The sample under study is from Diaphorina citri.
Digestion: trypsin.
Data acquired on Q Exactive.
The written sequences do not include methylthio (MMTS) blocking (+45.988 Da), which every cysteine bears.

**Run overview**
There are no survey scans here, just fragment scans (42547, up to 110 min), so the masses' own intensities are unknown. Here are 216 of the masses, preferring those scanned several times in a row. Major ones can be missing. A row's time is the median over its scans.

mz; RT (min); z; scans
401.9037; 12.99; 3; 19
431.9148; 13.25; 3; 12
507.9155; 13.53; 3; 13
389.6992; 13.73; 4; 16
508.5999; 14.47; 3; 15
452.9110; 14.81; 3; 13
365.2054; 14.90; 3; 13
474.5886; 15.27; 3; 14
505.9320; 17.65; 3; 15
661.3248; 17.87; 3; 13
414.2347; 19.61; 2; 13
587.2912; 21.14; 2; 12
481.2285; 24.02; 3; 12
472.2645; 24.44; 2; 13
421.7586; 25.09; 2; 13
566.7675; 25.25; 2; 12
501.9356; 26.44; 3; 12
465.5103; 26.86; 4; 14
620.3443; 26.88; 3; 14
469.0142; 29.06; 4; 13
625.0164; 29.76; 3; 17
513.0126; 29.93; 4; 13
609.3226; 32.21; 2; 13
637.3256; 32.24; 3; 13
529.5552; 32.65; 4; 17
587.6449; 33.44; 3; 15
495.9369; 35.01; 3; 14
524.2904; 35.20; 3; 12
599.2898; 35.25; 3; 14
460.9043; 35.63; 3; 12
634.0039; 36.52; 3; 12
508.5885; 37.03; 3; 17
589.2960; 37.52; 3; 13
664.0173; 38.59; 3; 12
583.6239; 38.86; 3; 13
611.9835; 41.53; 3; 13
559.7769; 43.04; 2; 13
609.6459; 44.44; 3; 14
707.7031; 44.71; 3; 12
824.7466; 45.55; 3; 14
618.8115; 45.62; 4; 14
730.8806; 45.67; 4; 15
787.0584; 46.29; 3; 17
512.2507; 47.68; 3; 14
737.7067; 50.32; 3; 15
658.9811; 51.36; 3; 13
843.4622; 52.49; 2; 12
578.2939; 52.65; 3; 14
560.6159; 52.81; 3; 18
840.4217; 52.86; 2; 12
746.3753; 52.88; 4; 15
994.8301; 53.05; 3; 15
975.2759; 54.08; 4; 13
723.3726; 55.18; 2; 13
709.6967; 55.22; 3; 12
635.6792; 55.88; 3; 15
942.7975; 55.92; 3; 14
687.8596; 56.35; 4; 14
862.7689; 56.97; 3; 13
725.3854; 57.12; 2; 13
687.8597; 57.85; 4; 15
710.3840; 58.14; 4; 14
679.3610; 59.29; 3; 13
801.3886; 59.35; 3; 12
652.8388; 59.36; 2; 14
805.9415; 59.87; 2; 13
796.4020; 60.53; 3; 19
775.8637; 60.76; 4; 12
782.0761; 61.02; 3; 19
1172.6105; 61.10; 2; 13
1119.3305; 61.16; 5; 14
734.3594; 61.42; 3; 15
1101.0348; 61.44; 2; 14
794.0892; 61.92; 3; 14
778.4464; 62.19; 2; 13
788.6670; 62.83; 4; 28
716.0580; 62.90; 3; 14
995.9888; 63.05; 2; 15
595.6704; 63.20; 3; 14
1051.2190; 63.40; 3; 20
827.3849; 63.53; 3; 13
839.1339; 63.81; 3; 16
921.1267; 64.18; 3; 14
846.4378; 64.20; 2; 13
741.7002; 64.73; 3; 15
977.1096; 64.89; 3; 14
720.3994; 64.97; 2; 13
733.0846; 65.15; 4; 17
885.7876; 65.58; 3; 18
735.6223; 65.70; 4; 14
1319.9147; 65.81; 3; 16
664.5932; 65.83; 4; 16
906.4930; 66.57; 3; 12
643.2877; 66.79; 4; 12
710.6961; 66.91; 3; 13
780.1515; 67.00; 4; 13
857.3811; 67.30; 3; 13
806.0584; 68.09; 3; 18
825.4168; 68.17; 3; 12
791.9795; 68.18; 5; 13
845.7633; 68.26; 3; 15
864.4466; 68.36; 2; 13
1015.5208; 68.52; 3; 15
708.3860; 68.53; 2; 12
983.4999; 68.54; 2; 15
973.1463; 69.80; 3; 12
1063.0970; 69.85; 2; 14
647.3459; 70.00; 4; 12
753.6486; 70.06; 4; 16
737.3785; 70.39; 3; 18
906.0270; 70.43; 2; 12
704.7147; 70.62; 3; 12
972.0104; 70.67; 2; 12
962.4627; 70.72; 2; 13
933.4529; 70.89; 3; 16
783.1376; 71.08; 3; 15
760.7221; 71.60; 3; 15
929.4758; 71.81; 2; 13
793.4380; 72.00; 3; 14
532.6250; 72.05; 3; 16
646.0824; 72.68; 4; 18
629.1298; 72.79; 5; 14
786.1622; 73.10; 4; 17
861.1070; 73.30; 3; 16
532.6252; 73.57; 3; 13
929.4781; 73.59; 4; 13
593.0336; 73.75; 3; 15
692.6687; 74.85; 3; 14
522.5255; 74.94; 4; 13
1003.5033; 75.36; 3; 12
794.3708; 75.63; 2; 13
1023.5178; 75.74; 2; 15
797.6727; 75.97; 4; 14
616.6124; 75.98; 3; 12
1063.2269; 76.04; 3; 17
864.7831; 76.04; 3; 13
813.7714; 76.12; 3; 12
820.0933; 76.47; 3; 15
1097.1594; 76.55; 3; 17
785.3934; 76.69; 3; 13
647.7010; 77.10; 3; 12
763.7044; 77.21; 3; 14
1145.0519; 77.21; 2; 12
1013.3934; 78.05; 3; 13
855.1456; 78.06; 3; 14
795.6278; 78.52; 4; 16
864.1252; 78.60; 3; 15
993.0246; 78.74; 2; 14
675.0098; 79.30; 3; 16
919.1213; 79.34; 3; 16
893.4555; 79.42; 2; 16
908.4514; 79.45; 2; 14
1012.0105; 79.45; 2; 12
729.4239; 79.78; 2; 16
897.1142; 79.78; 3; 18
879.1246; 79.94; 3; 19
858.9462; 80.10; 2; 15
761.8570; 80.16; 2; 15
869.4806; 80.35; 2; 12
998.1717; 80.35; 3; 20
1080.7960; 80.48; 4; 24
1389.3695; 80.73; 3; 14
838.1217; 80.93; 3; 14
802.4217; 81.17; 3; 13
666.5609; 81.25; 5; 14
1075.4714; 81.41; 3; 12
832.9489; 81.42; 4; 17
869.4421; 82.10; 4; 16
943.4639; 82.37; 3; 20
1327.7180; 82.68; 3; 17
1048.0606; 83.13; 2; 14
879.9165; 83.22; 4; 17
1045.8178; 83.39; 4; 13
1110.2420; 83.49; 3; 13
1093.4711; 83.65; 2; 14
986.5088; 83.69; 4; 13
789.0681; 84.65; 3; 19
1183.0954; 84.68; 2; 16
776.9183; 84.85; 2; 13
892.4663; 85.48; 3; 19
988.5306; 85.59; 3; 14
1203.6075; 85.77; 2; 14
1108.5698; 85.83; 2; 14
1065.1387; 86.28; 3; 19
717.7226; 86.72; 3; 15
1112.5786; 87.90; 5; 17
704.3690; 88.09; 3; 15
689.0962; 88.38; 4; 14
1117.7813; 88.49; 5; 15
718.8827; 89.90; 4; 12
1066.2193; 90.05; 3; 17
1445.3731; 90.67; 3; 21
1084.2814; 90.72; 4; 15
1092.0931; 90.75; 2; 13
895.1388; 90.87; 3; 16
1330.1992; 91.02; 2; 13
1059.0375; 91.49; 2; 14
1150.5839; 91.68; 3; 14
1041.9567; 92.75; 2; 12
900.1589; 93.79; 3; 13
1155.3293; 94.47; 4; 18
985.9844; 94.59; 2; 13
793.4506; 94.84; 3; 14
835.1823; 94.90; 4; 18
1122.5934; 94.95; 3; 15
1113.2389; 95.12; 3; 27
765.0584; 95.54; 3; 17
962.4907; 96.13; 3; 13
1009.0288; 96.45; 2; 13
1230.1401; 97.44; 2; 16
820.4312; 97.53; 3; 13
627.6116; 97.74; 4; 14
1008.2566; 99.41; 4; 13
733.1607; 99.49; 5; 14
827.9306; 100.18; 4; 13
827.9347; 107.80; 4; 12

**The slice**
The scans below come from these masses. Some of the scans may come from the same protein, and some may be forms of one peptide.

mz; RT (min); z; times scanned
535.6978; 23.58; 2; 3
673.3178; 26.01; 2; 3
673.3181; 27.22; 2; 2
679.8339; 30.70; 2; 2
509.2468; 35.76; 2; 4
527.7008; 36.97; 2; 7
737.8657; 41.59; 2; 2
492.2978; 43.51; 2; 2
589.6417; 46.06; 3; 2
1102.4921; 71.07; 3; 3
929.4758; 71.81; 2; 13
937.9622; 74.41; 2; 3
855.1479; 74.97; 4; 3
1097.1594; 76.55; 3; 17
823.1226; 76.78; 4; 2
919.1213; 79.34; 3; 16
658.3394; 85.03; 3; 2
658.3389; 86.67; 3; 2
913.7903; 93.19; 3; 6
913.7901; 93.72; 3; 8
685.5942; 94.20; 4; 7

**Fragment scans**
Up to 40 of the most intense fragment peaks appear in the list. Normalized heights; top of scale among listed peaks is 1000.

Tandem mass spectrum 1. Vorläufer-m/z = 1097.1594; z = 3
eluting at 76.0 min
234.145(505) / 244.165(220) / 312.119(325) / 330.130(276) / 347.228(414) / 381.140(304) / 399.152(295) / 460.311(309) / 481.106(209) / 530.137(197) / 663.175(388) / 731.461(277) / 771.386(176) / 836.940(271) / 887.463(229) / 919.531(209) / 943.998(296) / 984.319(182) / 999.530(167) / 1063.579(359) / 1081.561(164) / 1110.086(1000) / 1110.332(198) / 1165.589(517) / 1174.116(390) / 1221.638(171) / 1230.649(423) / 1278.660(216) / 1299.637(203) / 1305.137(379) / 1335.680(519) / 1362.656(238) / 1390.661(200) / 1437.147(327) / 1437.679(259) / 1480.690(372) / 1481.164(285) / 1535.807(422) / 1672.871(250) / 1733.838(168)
Top hit: EAESCDCLQGFQLTHSLGGGTGSGMGTLLISK, firm, 99%
Protein: Tubulin beta chain (LOC103517423, A0A1S3DFH4)
Marked peaks: 234.145 y2 | 312.119 b3-H2O | 330.130 b3 | 347.228 y3 | 399.152 b4-H2O | 460.311 y4 | 481.106 int(ESCD) | 663.175 b6-H2O | 731.461 y7 | 836.940 y18++ | 887.463 y19++ | 919.531 y9 | 943.998 y20++ | 999.530 y21-NH3++ | 1063.579 y11 | 1081.561 y22++ | 1110.086 y23++ | 1110.332 b10-H2O | 1165.589 y24-NH3++ | 1174.116 y24++ | 1221.638 y13 | 1230.649 y25++ | 1278.660 y14 | 1305.137 y26++ | 1335.680 y15 | 1362.656 y27++ | 1437.147 y28++ | 1480.690 y29++ | 1535.807 y17 | 1672.871 y18

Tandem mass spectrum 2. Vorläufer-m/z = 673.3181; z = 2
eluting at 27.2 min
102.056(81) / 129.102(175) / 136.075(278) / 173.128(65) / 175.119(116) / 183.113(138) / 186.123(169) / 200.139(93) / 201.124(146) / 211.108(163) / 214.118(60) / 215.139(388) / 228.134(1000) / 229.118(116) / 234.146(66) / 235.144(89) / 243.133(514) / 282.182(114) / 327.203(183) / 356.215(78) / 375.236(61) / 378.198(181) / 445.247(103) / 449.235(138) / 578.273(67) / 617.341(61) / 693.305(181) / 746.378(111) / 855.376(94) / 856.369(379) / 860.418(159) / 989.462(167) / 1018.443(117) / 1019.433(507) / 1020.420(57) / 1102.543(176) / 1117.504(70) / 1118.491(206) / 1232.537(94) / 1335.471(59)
Top hit: INVYYN[Deamidated]EASGSK, firm, 99%
Protein: Tubulin beta chain (LOC103517423, A0A1S3DFH4)
Marked peaks: 102.056 imm E | 129.102 y1-H2O | 136.075 imm Y | 186.123 int(NV-CO) | 200.139 a2 | 211.108 b2-NH3 | 214.118 int(NV) | 228.134 b2 | 234.146 y2 | 327.203 b3 | 378.198 y4 | 449.235 y5 | 578.273 y6 | 693.305 y7 | 856.369 y8 | 1019.433 y9 | 1118.491 y10 | 1232.537 y11

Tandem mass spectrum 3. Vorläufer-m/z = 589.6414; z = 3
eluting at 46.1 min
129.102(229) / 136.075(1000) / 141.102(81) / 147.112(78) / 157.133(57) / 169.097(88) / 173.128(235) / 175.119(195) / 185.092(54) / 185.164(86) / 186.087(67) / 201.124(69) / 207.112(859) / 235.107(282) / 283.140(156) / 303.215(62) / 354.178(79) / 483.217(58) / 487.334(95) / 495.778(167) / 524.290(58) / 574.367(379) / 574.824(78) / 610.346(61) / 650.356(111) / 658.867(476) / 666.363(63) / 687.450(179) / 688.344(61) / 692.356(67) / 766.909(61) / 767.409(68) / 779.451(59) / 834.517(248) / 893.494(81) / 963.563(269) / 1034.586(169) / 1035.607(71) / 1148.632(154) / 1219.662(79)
Top hit: AYTDPANAEFLSAIKR, firm, 99%
Protein: NSFL1 cofactor p47-like (LOC103505114, A0A1S4E6C4)
Marked peaks: 136.075 imm Y | 141.102 int(PA-CO) | 169.097 int(PA) | 173.128 int(LS-CO) | 175.119 y1 | 186.087 int(AN) | 201.124 int(LS) | 207.112 a2 | 235.107 b2 | 283.140 int(PAN) | 303.215 y2 | 354.178 int(PANA) | 483.217 int(PANAE) | 487.334 y4 | 574.367 y5 | 574.824 y10++ | 610.346 y11++ | 650.356 y12-NH3++ | 658.867 y12++ | 687.450 y6 | 766.909 y14++ | 767.409 y14++ M+1 | 834.517 y7 | 963.563 y8 | 1034.586 y9 | 1148.632 y10 | 1219.662 y11

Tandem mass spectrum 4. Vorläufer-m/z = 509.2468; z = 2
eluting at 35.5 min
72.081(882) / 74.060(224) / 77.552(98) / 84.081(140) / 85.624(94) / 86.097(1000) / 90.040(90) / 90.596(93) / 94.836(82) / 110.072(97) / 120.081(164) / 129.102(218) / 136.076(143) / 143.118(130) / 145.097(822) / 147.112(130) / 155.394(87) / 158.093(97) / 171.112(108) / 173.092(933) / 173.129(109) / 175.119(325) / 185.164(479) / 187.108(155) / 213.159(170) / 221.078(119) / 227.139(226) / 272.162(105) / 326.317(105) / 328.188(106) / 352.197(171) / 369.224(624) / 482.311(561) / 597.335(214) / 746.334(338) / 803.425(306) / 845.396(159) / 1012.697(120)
Top hit: TAVCDIPPR, firm, 99%
Protein: Tubulin beta chain (LOC103517423, A0A1S3DFH4)
Marked peaks: 72.081 imm V | 74.060 a1 | 86.097 imm L/I | 143.118 int(AV-CO) | 145.097 a2 | 158.093 y1-NH3 | 171.112 int(AV) | 173.092 b2 | 175.119 y1 | 272.162 b3 | 352.197 y3-NH3 | 369.224 y3 | 482.311 y4 | 597.335 y5 | 746.334 b7 | 845.396 y7

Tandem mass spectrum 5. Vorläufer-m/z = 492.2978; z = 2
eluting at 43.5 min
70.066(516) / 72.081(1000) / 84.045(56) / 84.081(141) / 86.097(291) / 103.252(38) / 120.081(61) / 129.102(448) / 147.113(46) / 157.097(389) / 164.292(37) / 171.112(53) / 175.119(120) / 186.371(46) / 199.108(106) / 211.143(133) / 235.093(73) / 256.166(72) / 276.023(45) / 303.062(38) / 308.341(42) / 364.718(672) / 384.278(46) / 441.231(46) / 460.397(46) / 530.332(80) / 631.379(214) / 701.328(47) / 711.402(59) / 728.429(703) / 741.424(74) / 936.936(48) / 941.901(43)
Top hit: GVVPTELLR, firm, 99%
Protein: NSFL1 cofactor p47-like (LOC103505114, A0A1S4E6C4)
Marked peaks: 70.066 imm P | 72.081 imm V | 84.045 imm E-H2O | 86.097 imm L/I | 129.102 a2 | 157.097 b2 | 171.112 int(PT-CO) | 175.119 y1 | 199.108 int(PT) | 256.166 b3 | 364.718 y6++ | 441.231 int(PTEL) | 530.332 y4 | 631.379 y5 | 711.402 y6-NH3 | 728.429 y6

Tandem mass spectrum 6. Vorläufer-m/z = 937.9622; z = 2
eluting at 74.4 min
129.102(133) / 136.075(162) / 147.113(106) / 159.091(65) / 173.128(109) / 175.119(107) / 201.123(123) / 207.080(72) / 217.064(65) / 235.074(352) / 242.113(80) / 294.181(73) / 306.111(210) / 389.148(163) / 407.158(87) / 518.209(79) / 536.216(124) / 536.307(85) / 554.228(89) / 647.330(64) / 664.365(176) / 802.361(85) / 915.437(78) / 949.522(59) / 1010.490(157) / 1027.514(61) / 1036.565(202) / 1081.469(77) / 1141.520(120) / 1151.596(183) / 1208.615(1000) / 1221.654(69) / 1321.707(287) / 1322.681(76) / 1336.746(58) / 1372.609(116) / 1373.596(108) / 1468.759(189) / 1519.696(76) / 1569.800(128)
Top hit: M[Oxidation]SATFIGN[Deamidated]STAIQELFK, firm, 99%
Protein: Tubulin beta chain (LOC103517423, A0A1S3DFH4)
Marked peaks: 129.102 y1-H2O | 147.113 y1 | 207.080 a2 | 217.064 b2-H2O | 235.074 b2 | 242.113 b3-CH4SO | 294.181 y2 | 306.111 b3 | 389.148 b4-H2O | 407.158 b4 | 536.216 b5-H2O | 536.307 y4 | 554.228 b5 | 647.330 y5-NH3 | 664.365 y5 | 949.522 y8 | 1036.565 y9 | 1151.596 y10 | 1208.615 y11 | 1321.707 y12 | 1468.759 y13 | 1569.800 y14

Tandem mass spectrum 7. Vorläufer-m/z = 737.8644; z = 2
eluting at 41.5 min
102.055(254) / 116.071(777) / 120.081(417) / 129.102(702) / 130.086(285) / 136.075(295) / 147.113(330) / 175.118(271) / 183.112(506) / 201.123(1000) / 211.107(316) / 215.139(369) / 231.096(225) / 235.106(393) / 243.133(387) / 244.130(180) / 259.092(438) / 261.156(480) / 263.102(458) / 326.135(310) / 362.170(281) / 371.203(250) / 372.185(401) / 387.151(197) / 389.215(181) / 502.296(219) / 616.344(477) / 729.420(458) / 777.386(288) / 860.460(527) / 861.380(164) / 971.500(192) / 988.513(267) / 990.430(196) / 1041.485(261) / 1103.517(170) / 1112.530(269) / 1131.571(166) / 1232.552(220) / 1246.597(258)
Top hit: EVDE[Methyl]QMLNIQNK, good, 90%
Protein: Tubulin beta chain (LOC103517423, A0A1S3DFH4)
Marked peaks: 102.055 a1 | 129.102 y1-H2O | 130.086 y1-NH3 | 147.113 y1 | 201.123 a2 | 211.107 b2-H2O | 231.096 int(DE[Methyl]-CO) | 244.130 y2-NH3 | 259.092 int(DE[Methyl]) | 261.156 y2 | 326.135 b3-H2O | 371.203 y3-H2O | 372.185 y3-NH3 | 387.151 int(DE[Methyl]Q) | 389.215 y3 | 502.296 y4 | 616.344 y5 | 729.420 y6 | 860.460 y7 | 971.500 y8-NH3 | 988.513 y8 | 1131.571 y9 | 1246.597 y10

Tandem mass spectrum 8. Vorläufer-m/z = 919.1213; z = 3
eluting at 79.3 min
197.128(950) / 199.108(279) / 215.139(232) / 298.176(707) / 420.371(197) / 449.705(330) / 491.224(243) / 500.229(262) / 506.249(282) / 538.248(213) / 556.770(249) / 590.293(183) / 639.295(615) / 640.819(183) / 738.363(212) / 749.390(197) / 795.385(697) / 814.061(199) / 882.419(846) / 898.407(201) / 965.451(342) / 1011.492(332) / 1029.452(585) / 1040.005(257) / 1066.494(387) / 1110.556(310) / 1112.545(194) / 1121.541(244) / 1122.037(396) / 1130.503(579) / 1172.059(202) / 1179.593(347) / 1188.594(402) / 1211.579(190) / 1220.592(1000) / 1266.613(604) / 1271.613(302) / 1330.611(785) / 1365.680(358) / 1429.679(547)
Top hit: LTTPTYGDLNHLVSLTM[Oxidation]SGVTTCLR, firm, 99%
Protein: Tubulin beta chain (LOC103517423, A0A1S3DFH4)
Marked peaks: 197.128 b2-H2O | 199.108 int(TP) | 215.139 b2 | 298.176 b3-H2O | 538.248 y4 | 639.295 y5 | 738.363 y6 | 795.385 y7 | 814.061 y22+++ | 882.419 y8 | 965.451 y9-CH4SO | 1011.492 y18++ | 1029.452 y9 | 1040.005 y19++ | 1121.541 y20++ | 1122.037 y20++ M+1 | 1130.503 y10 | 1172.059 y21++ | 1179.593 y11-CH4SO | 1188.594 y22-CH4SO++ | 1211.579 y22-H2O++ | 1220.592 y22++ | 1266.613 y12-CH4SO | 1330.611 y12 | 1365.680 y13-CH4SO | 1429.679 y13

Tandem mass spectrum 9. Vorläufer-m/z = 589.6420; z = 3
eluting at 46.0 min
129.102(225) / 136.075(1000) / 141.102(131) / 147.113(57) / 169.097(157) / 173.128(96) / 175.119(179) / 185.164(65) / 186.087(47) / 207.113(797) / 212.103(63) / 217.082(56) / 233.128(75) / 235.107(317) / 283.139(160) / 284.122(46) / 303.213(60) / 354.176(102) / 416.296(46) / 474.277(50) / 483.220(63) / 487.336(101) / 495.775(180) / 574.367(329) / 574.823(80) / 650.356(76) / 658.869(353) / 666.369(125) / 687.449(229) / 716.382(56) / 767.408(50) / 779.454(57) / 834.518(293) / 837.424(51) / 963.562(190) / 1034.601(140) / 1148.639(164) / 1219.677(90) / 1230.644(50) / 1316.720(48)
Same precursor as scan 3 and at about the same time. The peaks in common include scan 3's y6, y7, y8, y9, y10, y10++, y11 and y12++.
Top hit: AYTDPANAEFLSAIKR, firm, 99%
Protein: NSFL1 cofactor p47-like (LOC103505114, A0A1S4E6C4)
Marked peaks: 136.075 imm Y | 141.102 int(PA-CO) | 169.097 int(PA) | 175.119 y1 | 186.087 int(AN) | 207.113 a2 | 217.082 int(TD) | 235.107 b2 | 283.139 int(PAN) | 284.122 int(DPA) | 303.213 y2 | 354.176 int(PANA) | 416.296 y3 | 483.220 int(PANAE) | 487.336 y4 | 574.367 y5 | 574.823 y10++ | 650.356 y12-NH3++ | 658.869 y12++ | 687.449 y6 | 716.382 y13++ | 834.518 y7 | 963.562 y8 | 1034.601 y9 | 1148.639 y10 | 1219.677 y11 | 1316.720 y12

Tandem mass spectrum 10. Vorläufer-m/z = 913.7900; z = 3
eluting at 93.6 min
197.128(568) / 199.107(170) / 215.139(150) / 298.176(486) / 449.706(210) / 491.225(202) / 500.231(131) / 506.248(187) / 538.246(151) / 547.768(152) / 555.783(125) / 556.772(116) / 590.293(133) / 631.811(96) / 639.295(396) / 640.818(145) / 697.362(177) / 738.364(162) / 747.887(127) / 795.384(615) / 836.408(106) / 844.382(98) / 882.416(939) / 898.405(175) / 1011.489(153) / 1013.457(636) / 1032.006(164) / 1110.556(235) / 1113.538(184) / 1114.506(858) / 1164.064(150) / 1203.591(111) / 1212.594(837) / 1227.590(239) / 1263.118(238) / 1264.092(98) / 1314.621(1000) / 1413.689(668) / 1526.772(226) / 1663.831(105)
Relative to scan 8, the neutral mass is about 15.99 Da lighter. The peaks in common include scan 8's b2, y4, y5, y6, y7 and y8. Moved by the same mass, divided by the ion's charge: scan 8's y9 to 1013.457, y10 to 1114.506, y12 to 1314.621, y13 to 1413.689, y19++ to 1032.006.
Top hit: LTTPTYGDLNHLVSLTMSGVTTCLR, firm, 99%
Protein: Tubulin beta chain (LOC103517423, A0A1S3DFH4)
Marked peaks: 197.128 b2-H2O | 199.107 int(TP) | 215.139 b2 | 298.176 b3-H2O | 538.246 y4 | 639.295 y5 | 738.364 y6 | 747.887 b14-H2O++ | 795.384 y7 | 882.416 y8 | 1013.457 y9 | 1032.006 y19++ | 1113.538 y20++ | 1114.506 y10 | 1164.064 y21++ | 1203.591 y22-H2O++ | 1212.594 y22++ | 1227.590 y11 | 1263.118 y23++ | 1314.621 y12 | 1413.689 y13 | 1526.772 y14 | 1663.831 y15

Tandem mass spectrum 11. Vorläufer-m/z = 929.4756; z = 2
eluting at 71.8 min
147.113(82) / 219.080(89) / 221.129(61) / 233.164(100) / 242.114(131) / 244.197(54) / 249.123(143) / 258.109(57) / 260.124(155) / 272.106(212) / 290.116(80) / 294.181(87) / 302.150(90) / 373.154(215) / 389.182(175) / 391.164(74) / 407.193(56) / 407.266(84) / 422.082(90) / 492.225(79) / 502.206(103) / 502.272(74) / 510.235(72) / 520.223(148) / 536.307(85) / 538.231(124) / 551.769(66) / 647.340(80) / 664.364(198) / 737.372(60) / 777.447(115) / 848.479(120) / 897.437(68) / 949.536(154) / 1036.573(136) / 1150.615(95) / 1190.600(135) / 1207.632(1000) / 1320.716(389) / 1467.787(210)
Relative to scan 6, this peptide measures about 16.97 Da lighter. Shared peaks include scan 6's y1, y2, y4, y5, y8 and y9.
Top hit: MSATFIGNSTAIQELFK, firm, 99%
Protein: Tubulin beta chain (LOC103517423, A0A1S3DFH4)
Marked peaks: 147.113 y1 | 219.080 b2 | 221.129 int(TF-CO) | 242.114 int(SAT-H2O) | 249.123 int(TF) | 258.109 int(QE) | 260.124 int(SAT) | 272.106 b3-H2O | 290.116 b3 | 294.181 y2 | 373.154 b4-H2O | 391.164 b4 | 407.193 int(SATF) | 407.266 y3 | 510.235 a5 | 520.223 b5-H2O | 536.307 y4 | 538.231 b5 | 647.340 y5-NH3 | 664.364 y5 | 777.447 y6 | 848.479 y7 | 949.536 y8 | 1036.573 y9 | 1150.615 y10 | 1190.600 y11-NH3 | 1207.632 y11 | 1320.716 y12 | 1467.787 y13

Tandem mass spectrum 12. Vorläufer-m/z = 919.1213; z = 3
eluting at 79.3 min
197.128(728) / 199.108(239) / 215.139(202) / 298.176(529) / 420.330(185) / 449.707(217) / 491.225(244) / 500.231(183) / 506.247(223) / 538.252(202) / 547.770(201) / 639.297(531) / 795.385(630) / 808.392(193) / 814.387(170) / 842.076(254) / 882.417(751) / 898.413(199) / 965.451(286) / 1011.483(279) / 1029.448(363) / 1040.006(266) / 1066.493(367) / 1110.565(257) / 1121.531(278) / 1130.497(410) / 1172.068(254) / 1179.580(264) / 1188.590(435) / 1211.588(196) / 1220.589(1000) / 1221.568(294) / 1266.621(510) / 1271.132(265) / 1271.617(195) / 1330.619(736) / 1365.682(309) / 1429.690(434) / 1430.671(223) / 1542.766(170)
Same precursor as scan 8 and at about the same time. The peaks in common include scan 8's y10, y12, y13, y18++, y19++, y20++, y21++ and y22++.
Top hit: LTTPTYGDLNHLVSLTM[Oxidation]SGVTTCLR, firm, 99%
Protein: Tubulin beta chain (LOC103517423, A0A1S3DFH4)
Marked peaks: 197.128 b2-H2O | 199.108 int(TP) | 215.139 b2 | 298.176 b3-H2O | 538.252 y4 | 639.297 y5 | 795.385 y7 | 882.417 y8 | 965.451 y9-CH4SO | 1011.483 y18++ | 1029.448 y9 | 1040.006 y19++ | 1121.531 y20++ | 1130.497 y10 | 1172.068 y21++ | 1179.580 y11-CH4SO | 1188.590 y22-CH4SO++ | 1211.588 y22-H2O++ | 1220.589 y22++ | 1266.621 y12-CH4SO | 1271.132 y23++ | 1330.619 y12 | 1365.682 y13-CH4SO | 1429.690 y13 | 1542.766 y14

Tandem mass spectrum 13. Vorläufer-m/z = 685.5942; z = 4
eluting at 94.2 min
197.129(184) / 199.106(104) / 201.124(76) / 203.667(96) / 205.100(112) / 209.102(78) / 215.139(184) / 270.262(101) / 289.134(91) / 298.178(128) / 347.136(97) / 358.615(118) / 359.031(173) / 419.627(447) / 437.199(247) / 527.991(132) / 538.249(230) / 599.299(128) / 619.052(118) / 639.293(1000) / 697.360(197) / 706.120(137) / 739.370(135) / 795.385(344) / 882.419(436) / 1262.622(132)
The same neutral mass as scan 10, in a different charge state. Shared peaks include scan 10's b2, y4, y5, y7 and y8.
Top hit: LTTPTYGDLNHLVSLTMSGVTTCLR, good, 90%
Protein: Tubulin beta chain (LOC103517423, A0A1S3DFH4)
Marked peaks: 197.129 b2-H2O | 199.106 int(TP) | 201.124 int(SL) | 215.139 b2 | 298.178 b3-H2O | 437.199 y3 | 538.249 y4 | 639.293 y5 | 795.385 y7 | 882.419 y8

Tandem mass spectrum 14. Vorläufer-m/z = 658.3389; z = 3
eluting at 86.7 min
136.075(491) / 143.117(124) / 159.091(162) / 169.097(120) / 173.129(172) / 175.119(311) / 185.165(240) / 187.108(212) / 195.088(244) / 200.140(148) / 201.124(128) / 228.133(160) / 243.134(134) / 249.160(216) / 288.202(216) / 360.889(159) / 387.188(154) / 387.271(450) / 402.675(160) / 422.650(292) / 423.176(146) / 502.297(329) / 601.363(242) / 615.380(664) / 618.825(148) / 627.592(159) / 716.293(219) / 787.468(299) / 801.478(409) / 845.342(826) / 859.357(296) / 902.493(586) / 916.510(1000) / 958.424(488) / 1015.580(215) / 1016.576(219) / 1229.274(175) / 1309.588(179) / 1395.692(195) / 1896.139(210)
Top hit: GHYTEGAELVDSVLDVVR[Methyl], speculative, 35%; else GHYTEGAELVDSVLD[Methyl]VVR, speculative, 30%
Protein: Tubulin beta chain (LOC103517423, A0A1S3DFH4), if the peptide is right
Marked peaks, taking the likeliest candidate: 136.075 imm Y | 169.097 int(SV-H2O) | 187.108 int(SV) | 195.088 b2 | 243.134 int(EL) | 288.202 y2 | 387.271 y3 | 423.176 b8++ | 502.297 y4 | 615.380 y5 | 716.293 b7 | 801.478 y7 | 845.342 b8 | 916.510 y8 | 958.424 b9 | 1015.580 y9 | 1016.576 y9 M+1

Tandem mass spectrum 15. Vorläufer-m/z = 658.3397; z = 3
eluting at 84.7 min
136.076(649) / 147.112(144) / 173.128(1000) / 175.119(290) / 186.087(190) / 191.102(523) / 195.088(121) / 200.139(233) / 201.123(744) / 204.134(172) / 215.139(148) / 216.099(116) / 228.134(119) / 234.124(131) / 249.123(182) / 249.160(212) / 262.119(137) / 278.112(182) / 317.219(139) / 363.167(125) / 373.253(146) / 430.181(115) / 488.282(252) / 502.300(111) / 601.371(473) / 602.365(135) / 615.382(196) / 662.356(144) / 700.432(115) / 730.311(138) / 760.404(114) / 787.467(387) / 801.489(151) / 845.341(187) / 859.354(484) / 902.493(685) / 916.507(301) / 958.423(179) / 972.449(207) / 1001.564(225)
Top hit: GHYTE[Methyl]GAELVDSVLDVVR, fair, 75%; else GHYTEGAE[Methyl]LVDSVLDVVR, speculative, 5%
Protein: Tubulin beta chain (LOC103517423, A0A1S3DFH4)
Marked peaks, taking the likeliest candidate: 136.076 imm Y | 175.119 y1 | 195.088 b2 | 373.253 y3 | 430.181 b8++ | 488.282 y4 | 601.371 y5 | 700.432 y6 | 730.311 b7 | 787.467 y7 | 859.354 b8 | 902.493 y8 | 972.449 b9 | 1001.564 y9

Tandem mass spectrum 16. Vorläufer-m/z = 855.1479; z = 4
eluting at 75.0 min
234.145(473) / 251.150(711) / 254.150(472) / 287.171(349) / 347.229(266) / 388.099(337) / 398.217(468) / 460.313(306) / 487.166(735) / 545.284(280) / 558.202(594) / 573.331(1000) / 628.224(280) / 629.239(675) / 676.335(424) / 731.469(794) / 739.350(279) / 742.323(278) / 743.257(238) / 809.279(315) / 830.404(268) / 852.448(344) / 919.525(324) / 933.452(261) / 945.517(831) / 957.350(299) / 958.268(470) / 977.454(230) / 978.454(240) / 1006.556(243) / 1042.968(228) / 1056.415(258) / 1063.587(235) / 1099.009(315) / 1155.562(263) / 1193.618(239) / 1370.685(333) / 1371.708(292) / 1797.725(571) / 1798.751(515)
Against scan 1, this peptide measures about 128.11 Da heavier. Shared peaks include scan 1's y2, y3, y4, y7, y9 and y11.
Top hit: KEAESCDCLQGFQLTHSLGGGTGSGMGTLLISK, good, 90%
Protein: Tubulin beta chain (LOC103517423, A0A1S3DFH4)
Marked peaks: 234.145 y2 | 347.229 y3 | 460.313 y4 | 731.469 y7 | 809.279 b7 | 919.525 y9 | 958.268 b8 | 1006.556 y10 | 1063.587 y11

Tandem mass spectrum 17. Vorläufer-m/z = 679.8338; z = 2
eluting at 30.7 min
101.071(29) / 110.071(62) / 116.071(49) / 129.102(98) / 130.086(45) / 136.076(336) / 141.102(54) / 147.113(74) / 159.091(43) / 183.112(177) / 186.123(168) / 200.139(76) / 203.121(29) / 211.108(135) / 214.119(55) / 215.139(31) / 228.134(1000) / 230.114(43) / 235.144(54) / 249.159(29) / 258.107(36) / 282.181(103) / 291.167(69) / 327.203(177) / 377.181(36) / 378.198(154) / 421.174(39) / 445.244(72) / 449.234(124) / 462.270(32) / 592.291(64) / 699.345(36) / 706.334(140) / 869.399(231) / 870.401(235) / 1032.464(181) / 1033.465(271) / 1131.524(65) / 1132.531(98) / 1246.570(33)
Relative to scan 2, the neutral mass is about 13.03 Da heavier. Recurring here: scan 2's b2, b3, y4 and y5. Moved by the same mass: that scan's y7 to 706.334, y8 to 869.399, y9 to 1032.464, y10 to 1131.524.
Top hit: INVYYNE[Methyl]ASGSK, good, 90%
Protein: Tubulin beta chain (LOC103517423, A0A1S3DFH4)
Marked peaks: 129.102 y1-H2O | 130.086 y1-NH3 | 136.076 imm Y | 147.113 y1 | 186.123 int(NV-CO) | 200.139 a2 | 211.108 b2-NH3 | 214.119 int(NV) | 228.134 b2 | 230.114 int(NE[Methyl]-CO) | 258.107 int(NE[Methyl]) | 291.167 y3 | 327.203 b3 | 377.181 int(NVY) | 378.198 y4 | 421.174 int(YNE[Methyl]) | 449.234 y5 | 592.291 y6 | 706.334 y7 | 869.399 y8 | 870.401 y8 M+1 | 1032.464 y9 | 1131.524 y10

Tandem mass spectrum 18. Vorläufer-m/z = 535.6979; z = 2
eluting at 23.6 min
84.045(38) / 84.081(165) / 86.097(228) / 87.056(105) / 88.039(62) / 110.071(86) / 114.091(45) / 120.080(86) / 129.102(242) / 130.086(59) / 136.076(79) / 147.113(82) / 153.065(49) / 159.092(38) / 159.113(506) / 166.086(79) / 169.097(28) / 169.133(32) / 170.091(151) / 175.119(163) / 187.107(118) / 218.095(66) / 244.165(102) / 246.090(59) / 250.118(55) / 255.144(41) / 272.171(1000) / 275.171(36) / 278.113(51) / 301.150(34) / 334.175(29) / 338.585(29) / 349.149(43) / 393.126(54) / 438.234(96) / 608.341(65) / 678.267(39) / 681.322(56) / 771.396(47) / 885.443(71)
Top hit: NMM[Oxidation]AACDPR, firm, 99%
Protein: Tubulin beta chain (LOC103517423, A0A1S3DFH4)
Marked peaks: 87.056 a1 | 88.039 imm D | 175.119 y1 | 218.095 a2 | 246.090 b2 | 255.144 y2-NH3 | 272.171 y2 | 393.126 b3 | 678.267 y6

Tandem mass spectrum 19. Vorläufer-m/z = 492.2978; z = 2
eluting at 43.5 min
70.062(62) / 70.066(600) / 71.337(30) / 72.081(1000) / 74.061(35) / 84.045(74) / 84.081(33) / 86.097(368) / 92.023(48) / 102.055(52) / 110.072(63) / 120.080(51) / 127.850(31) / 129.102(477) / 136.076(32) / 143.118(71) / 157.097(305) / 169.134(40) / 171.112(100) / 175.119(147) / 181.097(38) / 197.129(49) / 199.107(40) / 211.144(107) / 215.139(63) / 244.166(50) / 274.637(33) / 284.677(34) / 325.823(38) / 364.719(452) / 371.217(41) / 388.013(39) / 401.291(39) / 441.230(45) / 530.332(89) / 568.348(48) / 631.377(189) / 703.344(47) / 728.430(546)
The same precursor as scan 5 and at about the same time. Recurring here: that scan's b2, y1, y4, y5, y6 and y6++.
Top hit: GVVPTELLR, firm, 99%
Protein: NSFL1 cofactor p47-like (LOC103505114, A0A1S4E6C4)
Marked peaks: 70.066 imm P | 72.081 imm V | 74.061 imm T | 84.045 imm E-H2O | 86.097 imm L/I | 102.055 imm E | 129.102 a2 | 157.097 b2 | 169.134 int(VP-CO) | 171.112 int(PT-CO) | 175.119 y1 | 181.097 int(PT-H2O) | 197.129 int(VP) | 199.107 int(PT) | 364.719 y6++ | 401.291 y3 | 530.332 y4 | 631.377 y5 | 728.430 y6

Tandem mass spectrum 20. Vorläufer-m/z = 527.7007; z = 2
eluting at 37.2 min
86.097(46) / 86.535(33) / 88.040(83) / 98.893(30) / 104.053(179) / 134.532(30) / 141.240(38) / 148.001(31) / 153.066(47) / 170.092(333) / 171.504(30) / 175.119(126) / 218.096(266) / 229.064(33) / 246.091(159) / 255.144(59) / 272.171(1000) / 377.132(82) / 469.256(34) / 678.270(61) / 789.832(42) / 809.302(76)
Against scan 18, the neutral mass is about 15.99 Da lighter. Shared peaks include that scan's b2, y1, y2 and y6. Moved by the same mass: scan 18's b3 to 377.132.
Top hit: NMMAACDPR, firm, 99%
Protein: Tubulin beta chain (LOC103517423, A0A1S3DFH4)
Marked peaks: 88.040 imm D | 104.053 imm M | 175.119 y1 | 218.096 a2 | 229.064 b2-NH3 | 246.091 b2 | 255.144 y2-NH3 | 272.171 y2 | 377.132 b3 | 678.270 y6 | 809.302 y7

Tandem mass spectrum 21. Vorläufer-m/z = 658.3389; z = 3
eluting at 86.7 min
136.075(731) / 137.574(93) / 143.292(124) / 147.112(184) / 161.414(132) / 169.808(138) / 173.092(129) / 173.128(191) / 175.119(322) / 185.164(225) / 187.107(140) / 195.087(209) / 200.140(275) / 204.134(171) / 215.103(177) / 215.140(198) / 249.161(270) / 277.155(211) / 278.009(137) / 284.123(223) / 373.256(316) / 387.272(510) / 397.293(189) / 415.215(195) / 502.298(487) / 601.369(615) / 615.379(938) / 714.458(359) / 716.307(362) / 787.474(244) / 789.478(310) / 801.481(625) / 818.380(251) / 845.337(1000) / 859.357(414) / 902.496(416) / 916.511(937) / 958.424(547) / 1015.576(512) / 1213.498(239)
Top hit: unknown

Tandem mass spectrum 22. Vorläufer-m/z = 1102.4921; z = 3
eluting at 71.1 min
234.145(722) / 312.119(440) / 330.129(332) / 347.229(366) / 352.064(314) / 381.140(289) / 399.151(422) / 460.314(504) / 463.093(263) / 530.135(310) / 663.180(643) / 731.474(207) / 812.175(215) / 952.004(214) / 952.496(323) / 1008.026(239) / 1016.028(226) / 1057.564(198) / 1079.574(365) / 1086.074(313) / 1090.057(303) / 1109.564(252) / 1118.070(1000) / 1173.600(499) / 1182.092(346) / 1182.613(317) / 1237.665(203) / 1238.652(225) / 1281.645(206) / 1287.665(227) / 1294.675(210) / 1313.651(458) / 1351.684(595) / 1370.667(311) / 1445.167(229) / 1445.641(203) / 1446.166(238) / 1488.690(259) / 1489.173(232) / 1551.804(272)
Compared with scan 1, the neutral mass is about 16.00 Da heavier. The peaks in common include scan 1's b3, y2, y3, y4 and y7. Shifted by that mass, divided by the ion's charge: that scan's y11 to 1079.574, y14 to 1294.675, y15 to 1351.684, y17 to 1551.804, y20++ to 952.004.
Top hit: EAESCDCLQGFQLTHSLGGGTGSGM[Oxidation]GTLLISK, firm, 99%
Protein: Tubulin beta chain (LOC103517423, A0A1S3DFH4)
Marked peaks: 234.145 y2 | 312.119 b3-H2O | 330.129 b3 | 347.229 y3 | 352.064 int(SCD) | 399.151 b4-H2O | 460.314 y4 | 663.180 b6-H2O | 731.474 y7 | 812.175 b7-H2O | 952.004 y20++ | 1016.028 y21++ | 1079.574 y11 | 1086.074 y23-CH4SO++ | 1109.564 y23-NH3++ | 1118.070 y23++ | 1173.600 y24-NH3++ | 1182.092 y24++ | 1237.665 y13 | 1238.652 y25++ | 1294.675 y14 | 1351.684 y15 | 1370.667 y27++ | 1445.167 y28++ | 1488.690 y29++ | 1551.804 y17

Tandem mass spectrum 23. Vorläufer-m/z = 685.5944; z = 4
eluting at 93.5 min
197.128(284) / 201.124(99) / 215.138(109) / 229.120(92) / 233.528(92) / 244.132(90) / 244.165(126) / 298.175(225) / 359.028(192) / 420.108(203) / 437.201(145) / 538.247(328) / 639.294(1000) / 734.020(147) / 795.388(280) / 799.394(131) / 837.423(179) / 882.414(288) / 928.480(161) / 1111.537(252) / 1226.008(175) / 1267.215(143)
Same neutral mass as scan 10, in a different charge state and at about the same time. The peaks in common include scan 10's b2, y4, y5, y7 and y8.
Top hit: LTTPTYGDLNHLVSLTMSGVTTCLR, good, 90%
Protein: Tubulin beta chain (LOC103517423, A0A1S3DFH4)
Marked peaks: 197.128 b2-H2O | 201.124 int(SL) | 215.138 b2 | 229.120 int(DL) | 298.175 b3-H2O | 437.201 y3 | 538.247 y4 | 639.294 y5 | 795.388 y7 | 882.414 y8

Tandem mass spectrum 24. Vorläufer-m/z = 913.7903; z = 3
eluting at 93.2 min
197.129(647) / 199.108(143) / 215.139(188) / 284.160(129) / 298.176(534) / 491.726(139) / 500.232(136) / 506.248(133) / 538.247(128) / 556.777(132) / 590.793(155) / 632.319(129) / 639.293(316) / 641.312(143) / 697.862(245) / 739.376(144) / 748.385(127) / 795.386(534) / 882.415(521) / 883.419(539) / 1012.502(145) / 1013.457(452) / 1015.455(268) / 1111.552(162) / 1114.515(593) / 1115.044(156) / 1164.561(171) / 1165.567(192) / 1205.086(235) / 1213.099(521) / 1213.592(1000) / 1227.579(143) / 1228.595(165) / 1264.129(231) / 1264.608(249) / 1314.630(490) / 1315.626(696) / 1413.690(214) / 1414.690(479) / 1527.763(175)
The same neutral mass as scan 23, in a different charge state and at about the same time. The peaks in common include that scan's b2, y4, y5, y7 and y8.
Top hit: LTTPTYGDLNHLVSLTMSGVTTCLR, good, 90%
Protein: Tubulin beta chain (LOC103517423, A0A1S3DFH4)
Marked peaks: 197.129 b2-H2O | 199.108 int(TP) | 215.139 b2 | 298.176 b3-H2O | 538.247 y4 | 639.293 y5 | 748.385 b14-NH3++ | 795.386 y7 | 882.415 y8 | 883.419 y8 M+1 | 1013.457 y9 | 1114.515 y10 | 1213.592 b11 | 1227.579 y11 | 1314.630 y12 | 1315.626 y12 M+1 | 1413.690 y13

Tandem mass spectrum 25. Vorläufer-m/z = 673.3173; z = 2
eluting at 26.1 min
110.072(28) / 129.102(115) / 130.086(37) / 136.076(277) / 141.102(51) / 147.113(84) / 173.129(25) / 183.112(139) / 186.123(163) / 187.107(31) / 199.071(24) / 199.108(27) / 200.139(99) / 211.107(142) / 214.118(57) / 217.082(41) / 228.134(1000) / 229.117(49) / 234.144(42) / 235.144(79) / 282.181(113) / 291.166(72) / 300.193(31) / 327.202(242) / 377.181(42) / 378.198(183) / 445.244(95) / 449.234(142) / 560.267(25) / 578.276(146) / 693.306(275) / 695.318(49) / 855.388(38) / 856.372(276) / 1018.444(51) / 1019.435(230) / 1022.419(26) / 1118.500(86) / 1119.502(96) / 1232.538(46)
The same precursor as scan 2. The peaks in common include that scan's y4, y5, y6, y7, y8, y9, y10 and y11.
Top hit: INVYYN[Deamidated]EASGSK, firm, 99%
Protein: Tubulin beta chain (LOC103517423, A0A1S3DFH4)
Marked peaks: 129.102 y1-H2O | 130.086 y1-NH3 | 136.076 imm Y | 147.113 y1 | 186.123 int(NV-CO) | 200.139 a2 | 211.107 b2-NH3 | 214.118 int(NV) | 228.134 b2 | 234.144 y2 | 291.166 y3 | 327.202 b3 | 377.181 int(NVY) | 378.198 y4 | 449.234 y5 | 560.267 y6-H2O | 578.276 y6 | 693.306 y7 | 856.372 y8 | 1019.435 y9 | 1118.500 y10 | 1119.502 y10 M+1 | 1232.538 y11

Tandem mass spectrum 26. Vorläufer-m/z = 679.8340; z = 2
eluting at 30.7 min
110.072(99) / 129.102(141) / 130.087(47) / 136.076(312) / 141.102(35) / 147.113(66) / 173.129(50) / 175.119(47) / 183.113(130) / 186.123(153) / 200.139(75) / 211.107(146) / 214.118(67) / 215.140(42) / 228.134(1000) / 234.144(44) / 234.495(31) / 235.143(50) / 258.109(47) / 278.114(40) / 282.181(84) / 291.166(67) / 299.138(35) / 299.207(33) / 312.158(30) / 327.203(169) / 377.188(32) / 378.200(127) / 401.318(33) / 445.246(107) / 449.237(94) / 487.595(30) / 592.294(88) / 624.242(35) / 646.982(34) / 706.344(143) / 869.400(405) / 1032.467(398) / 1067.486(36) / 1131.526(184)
The same precursor as scan 17 and at about the same time. Recurring here: scan 17's y3, y4, y5, y6, y7, y8, y9 and y10.
Top hit: INVYYNE[Methyl]ASGSK, good, 90%
Protein: Tubulin beta chain (LOC103517423, A0A1S3DFH4)
Marked peaks: 129.102 y1-H2O | 130.087 y1-NH3 | 136.076 imm Y | 147.113 y1 | 186.123 int(NV-CO) | 200.139 a2 | 211.107 b2-NH3 | 214.118 int(NV) | 228.134 b2 | 234.144 y2 | 258.109 int(NE[Methyl]) | 278.114 int(YN) | 291.166 y3 | 299.207 a3 | 327.203 b3 | 378.200 y4 | 449.237 y5 | 592.294 y6 | 706.344 y7 | 869.400 y8 | 1032.467 y9 | 1131.526 y10

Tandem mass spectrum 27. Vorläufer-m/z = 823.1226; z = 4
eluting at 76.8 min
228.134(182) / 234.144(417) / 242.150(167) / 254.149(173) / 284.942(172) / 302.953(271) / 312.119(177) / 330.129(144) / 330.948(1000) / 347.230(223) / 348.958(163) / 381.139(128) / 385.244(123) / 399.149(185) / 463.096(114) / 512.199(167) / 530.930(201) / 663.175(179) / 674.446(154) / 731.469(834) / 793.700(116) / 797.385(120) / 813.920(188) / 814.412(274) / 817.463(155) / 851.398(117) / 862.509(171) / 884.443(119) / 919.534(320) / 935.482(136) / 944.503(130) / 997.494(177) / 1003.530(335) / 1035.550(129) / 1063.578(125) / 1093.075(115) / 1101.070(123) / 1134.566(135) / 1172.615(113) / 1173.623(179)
Same neutral mass as scan 1, at another charge. The peaks in common include that scan's b3, y2, y3, y7, y9 and y11.
Top hit: EAESCDCLQGFQLTHSLGGGTGSGMGTLLISK, good, 90%
Protein: Tubulin beta chain (LOC103517423, A0A1S3DFH4)
Marked peaks: 228.134 int(LGG) | 234.144 y2 | 312.119 b3-H2O | 330.129 b3 | 347.230 y3 | 385.244 int(GTLL) | 399.149 b4-H2O | 663.175 b6-H2O | 674.446 y6 | 731.469 y7 | 862.509 y8 | 919.534 y9 | 935.482 y20-NH3++ | 1063.578 y11 | 1101.070 y23-H2O++

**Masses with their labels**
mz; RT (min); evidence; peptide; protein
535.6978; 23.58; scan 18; NMM[Oxidation]AACDPR; Tubulin beta chain (A0A1S3DFH4)
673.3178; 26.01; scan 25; INVYYN[Deamidated]EASGSK; Tubulin beta chain (A0A1S3DFH4)
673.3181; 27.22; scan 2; INVYYN[Deamidated]EASGSK; Tubulin beta chain (A0A1S3DFH4)
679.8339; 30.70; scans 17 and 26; INVYYNE[Methyl]ASGSK; Tubulin beta chain (A0A1S3DFH4)
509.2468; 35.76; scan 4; TAVCDIPPR; Tubulin beta chain (A0A1S3DFH4)
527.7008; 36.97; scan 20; NMMAACDPR; Tubulin beta chain (A0A1S3DFH4)
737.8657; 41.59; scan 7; EVDE[Methyl]QMLNIQNK; Tubulin beta chain (A0A1S3DFH4)
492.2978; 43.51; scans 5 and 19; GVVPTELLR; NSFL1 cofactor p47-like (A0A1S4E6C4)
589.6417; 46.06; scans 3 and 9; AYTDPANAEFLSAIKR; NSFL1 cofactor p47-like (A0A1S4E6C4)
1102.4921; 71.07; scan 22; EAESCDCLQGFQLTHSLGGGTGSGM[Oxidation]GTLLISK; Tubulin beta chain (A0A1S3DFH4)
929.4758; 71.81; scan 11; MSATFIGNSTAIQELFK; Tubulin beta chain (A0A1S3DFH4)
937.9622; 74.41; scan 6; M[Oxidation]SATFIGN[Deamidated]STAIQELFK; Tubulin beta chain (A0A1S3DFH4)
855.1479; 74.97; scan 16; KEAESCDCLQGFQLTHSLGGGTGSGMGTLLISK; Tubulin beta chain (A0A1S3DFH4)
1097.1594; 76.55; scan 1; EAESCDCLQGFQLTHSLGGGTGSGMGTLLISK; Tubulin beta chain (A0A1S3DFH4)
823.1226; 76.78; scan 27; EAESCDCLQGFQLTHSLGGGTGSGMGTLLISK; Tubulin beta chain (A0A1S3DFH4)
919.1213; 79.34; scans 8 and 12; LTTPTYGDLNHLVSLTM[Oxidation]SGVTTCLR; Tubulin beta chain (A0A1S3DFH4)
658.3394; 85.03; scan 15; GHYTE[Methyl]GAELVDSVLDVVR (site uncertain); Tubulin beta chain (A0A1S3DFH4)
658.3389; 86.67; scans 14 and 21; GHYTEGAELVDSVLDVVR[Methyl] (only a guess); Tubulin beta chain (A0A1S3DFH4), if the peptide is right
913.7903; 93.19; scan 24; LTTPTYGDLNHLVSLTMSGVTTCLR; Tubulin beta chain (A0A1S3DFH4)
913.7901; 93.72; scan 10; LTTPTYGDLNHLVSLTMSGVTTCLR; Tubulin beta chain (A0A1S3DFH4)
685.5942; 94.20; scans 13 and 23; LTTPTYGDLNHLVSLTMSGVTTCLR; Tubulin beta chain (A0A1S3DFH4)

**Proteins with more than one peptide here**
- Scans 1, 2, 4, 6, 7, 8, 10, 11, 12, 13, 15, 16, 17, 18, 20, 22, 23, 24, 25, 26 and 27: 9 peptides of Tubulin beta chain (LOC103517423, A0A1S3DFH4). These scans cover residues 47-58, 104-154, 217-241, 298-306, 325-336, 351-359 and 363-379 of its 447 residues. Scan 14 may belong here too.
- Scans 3, 5, 9 and 19: 2 peptides of NSFL1 cofactor p47-like (LOC103505114, A0A1S4E6C4). These scans cover residues 99-123 of its 183 residues.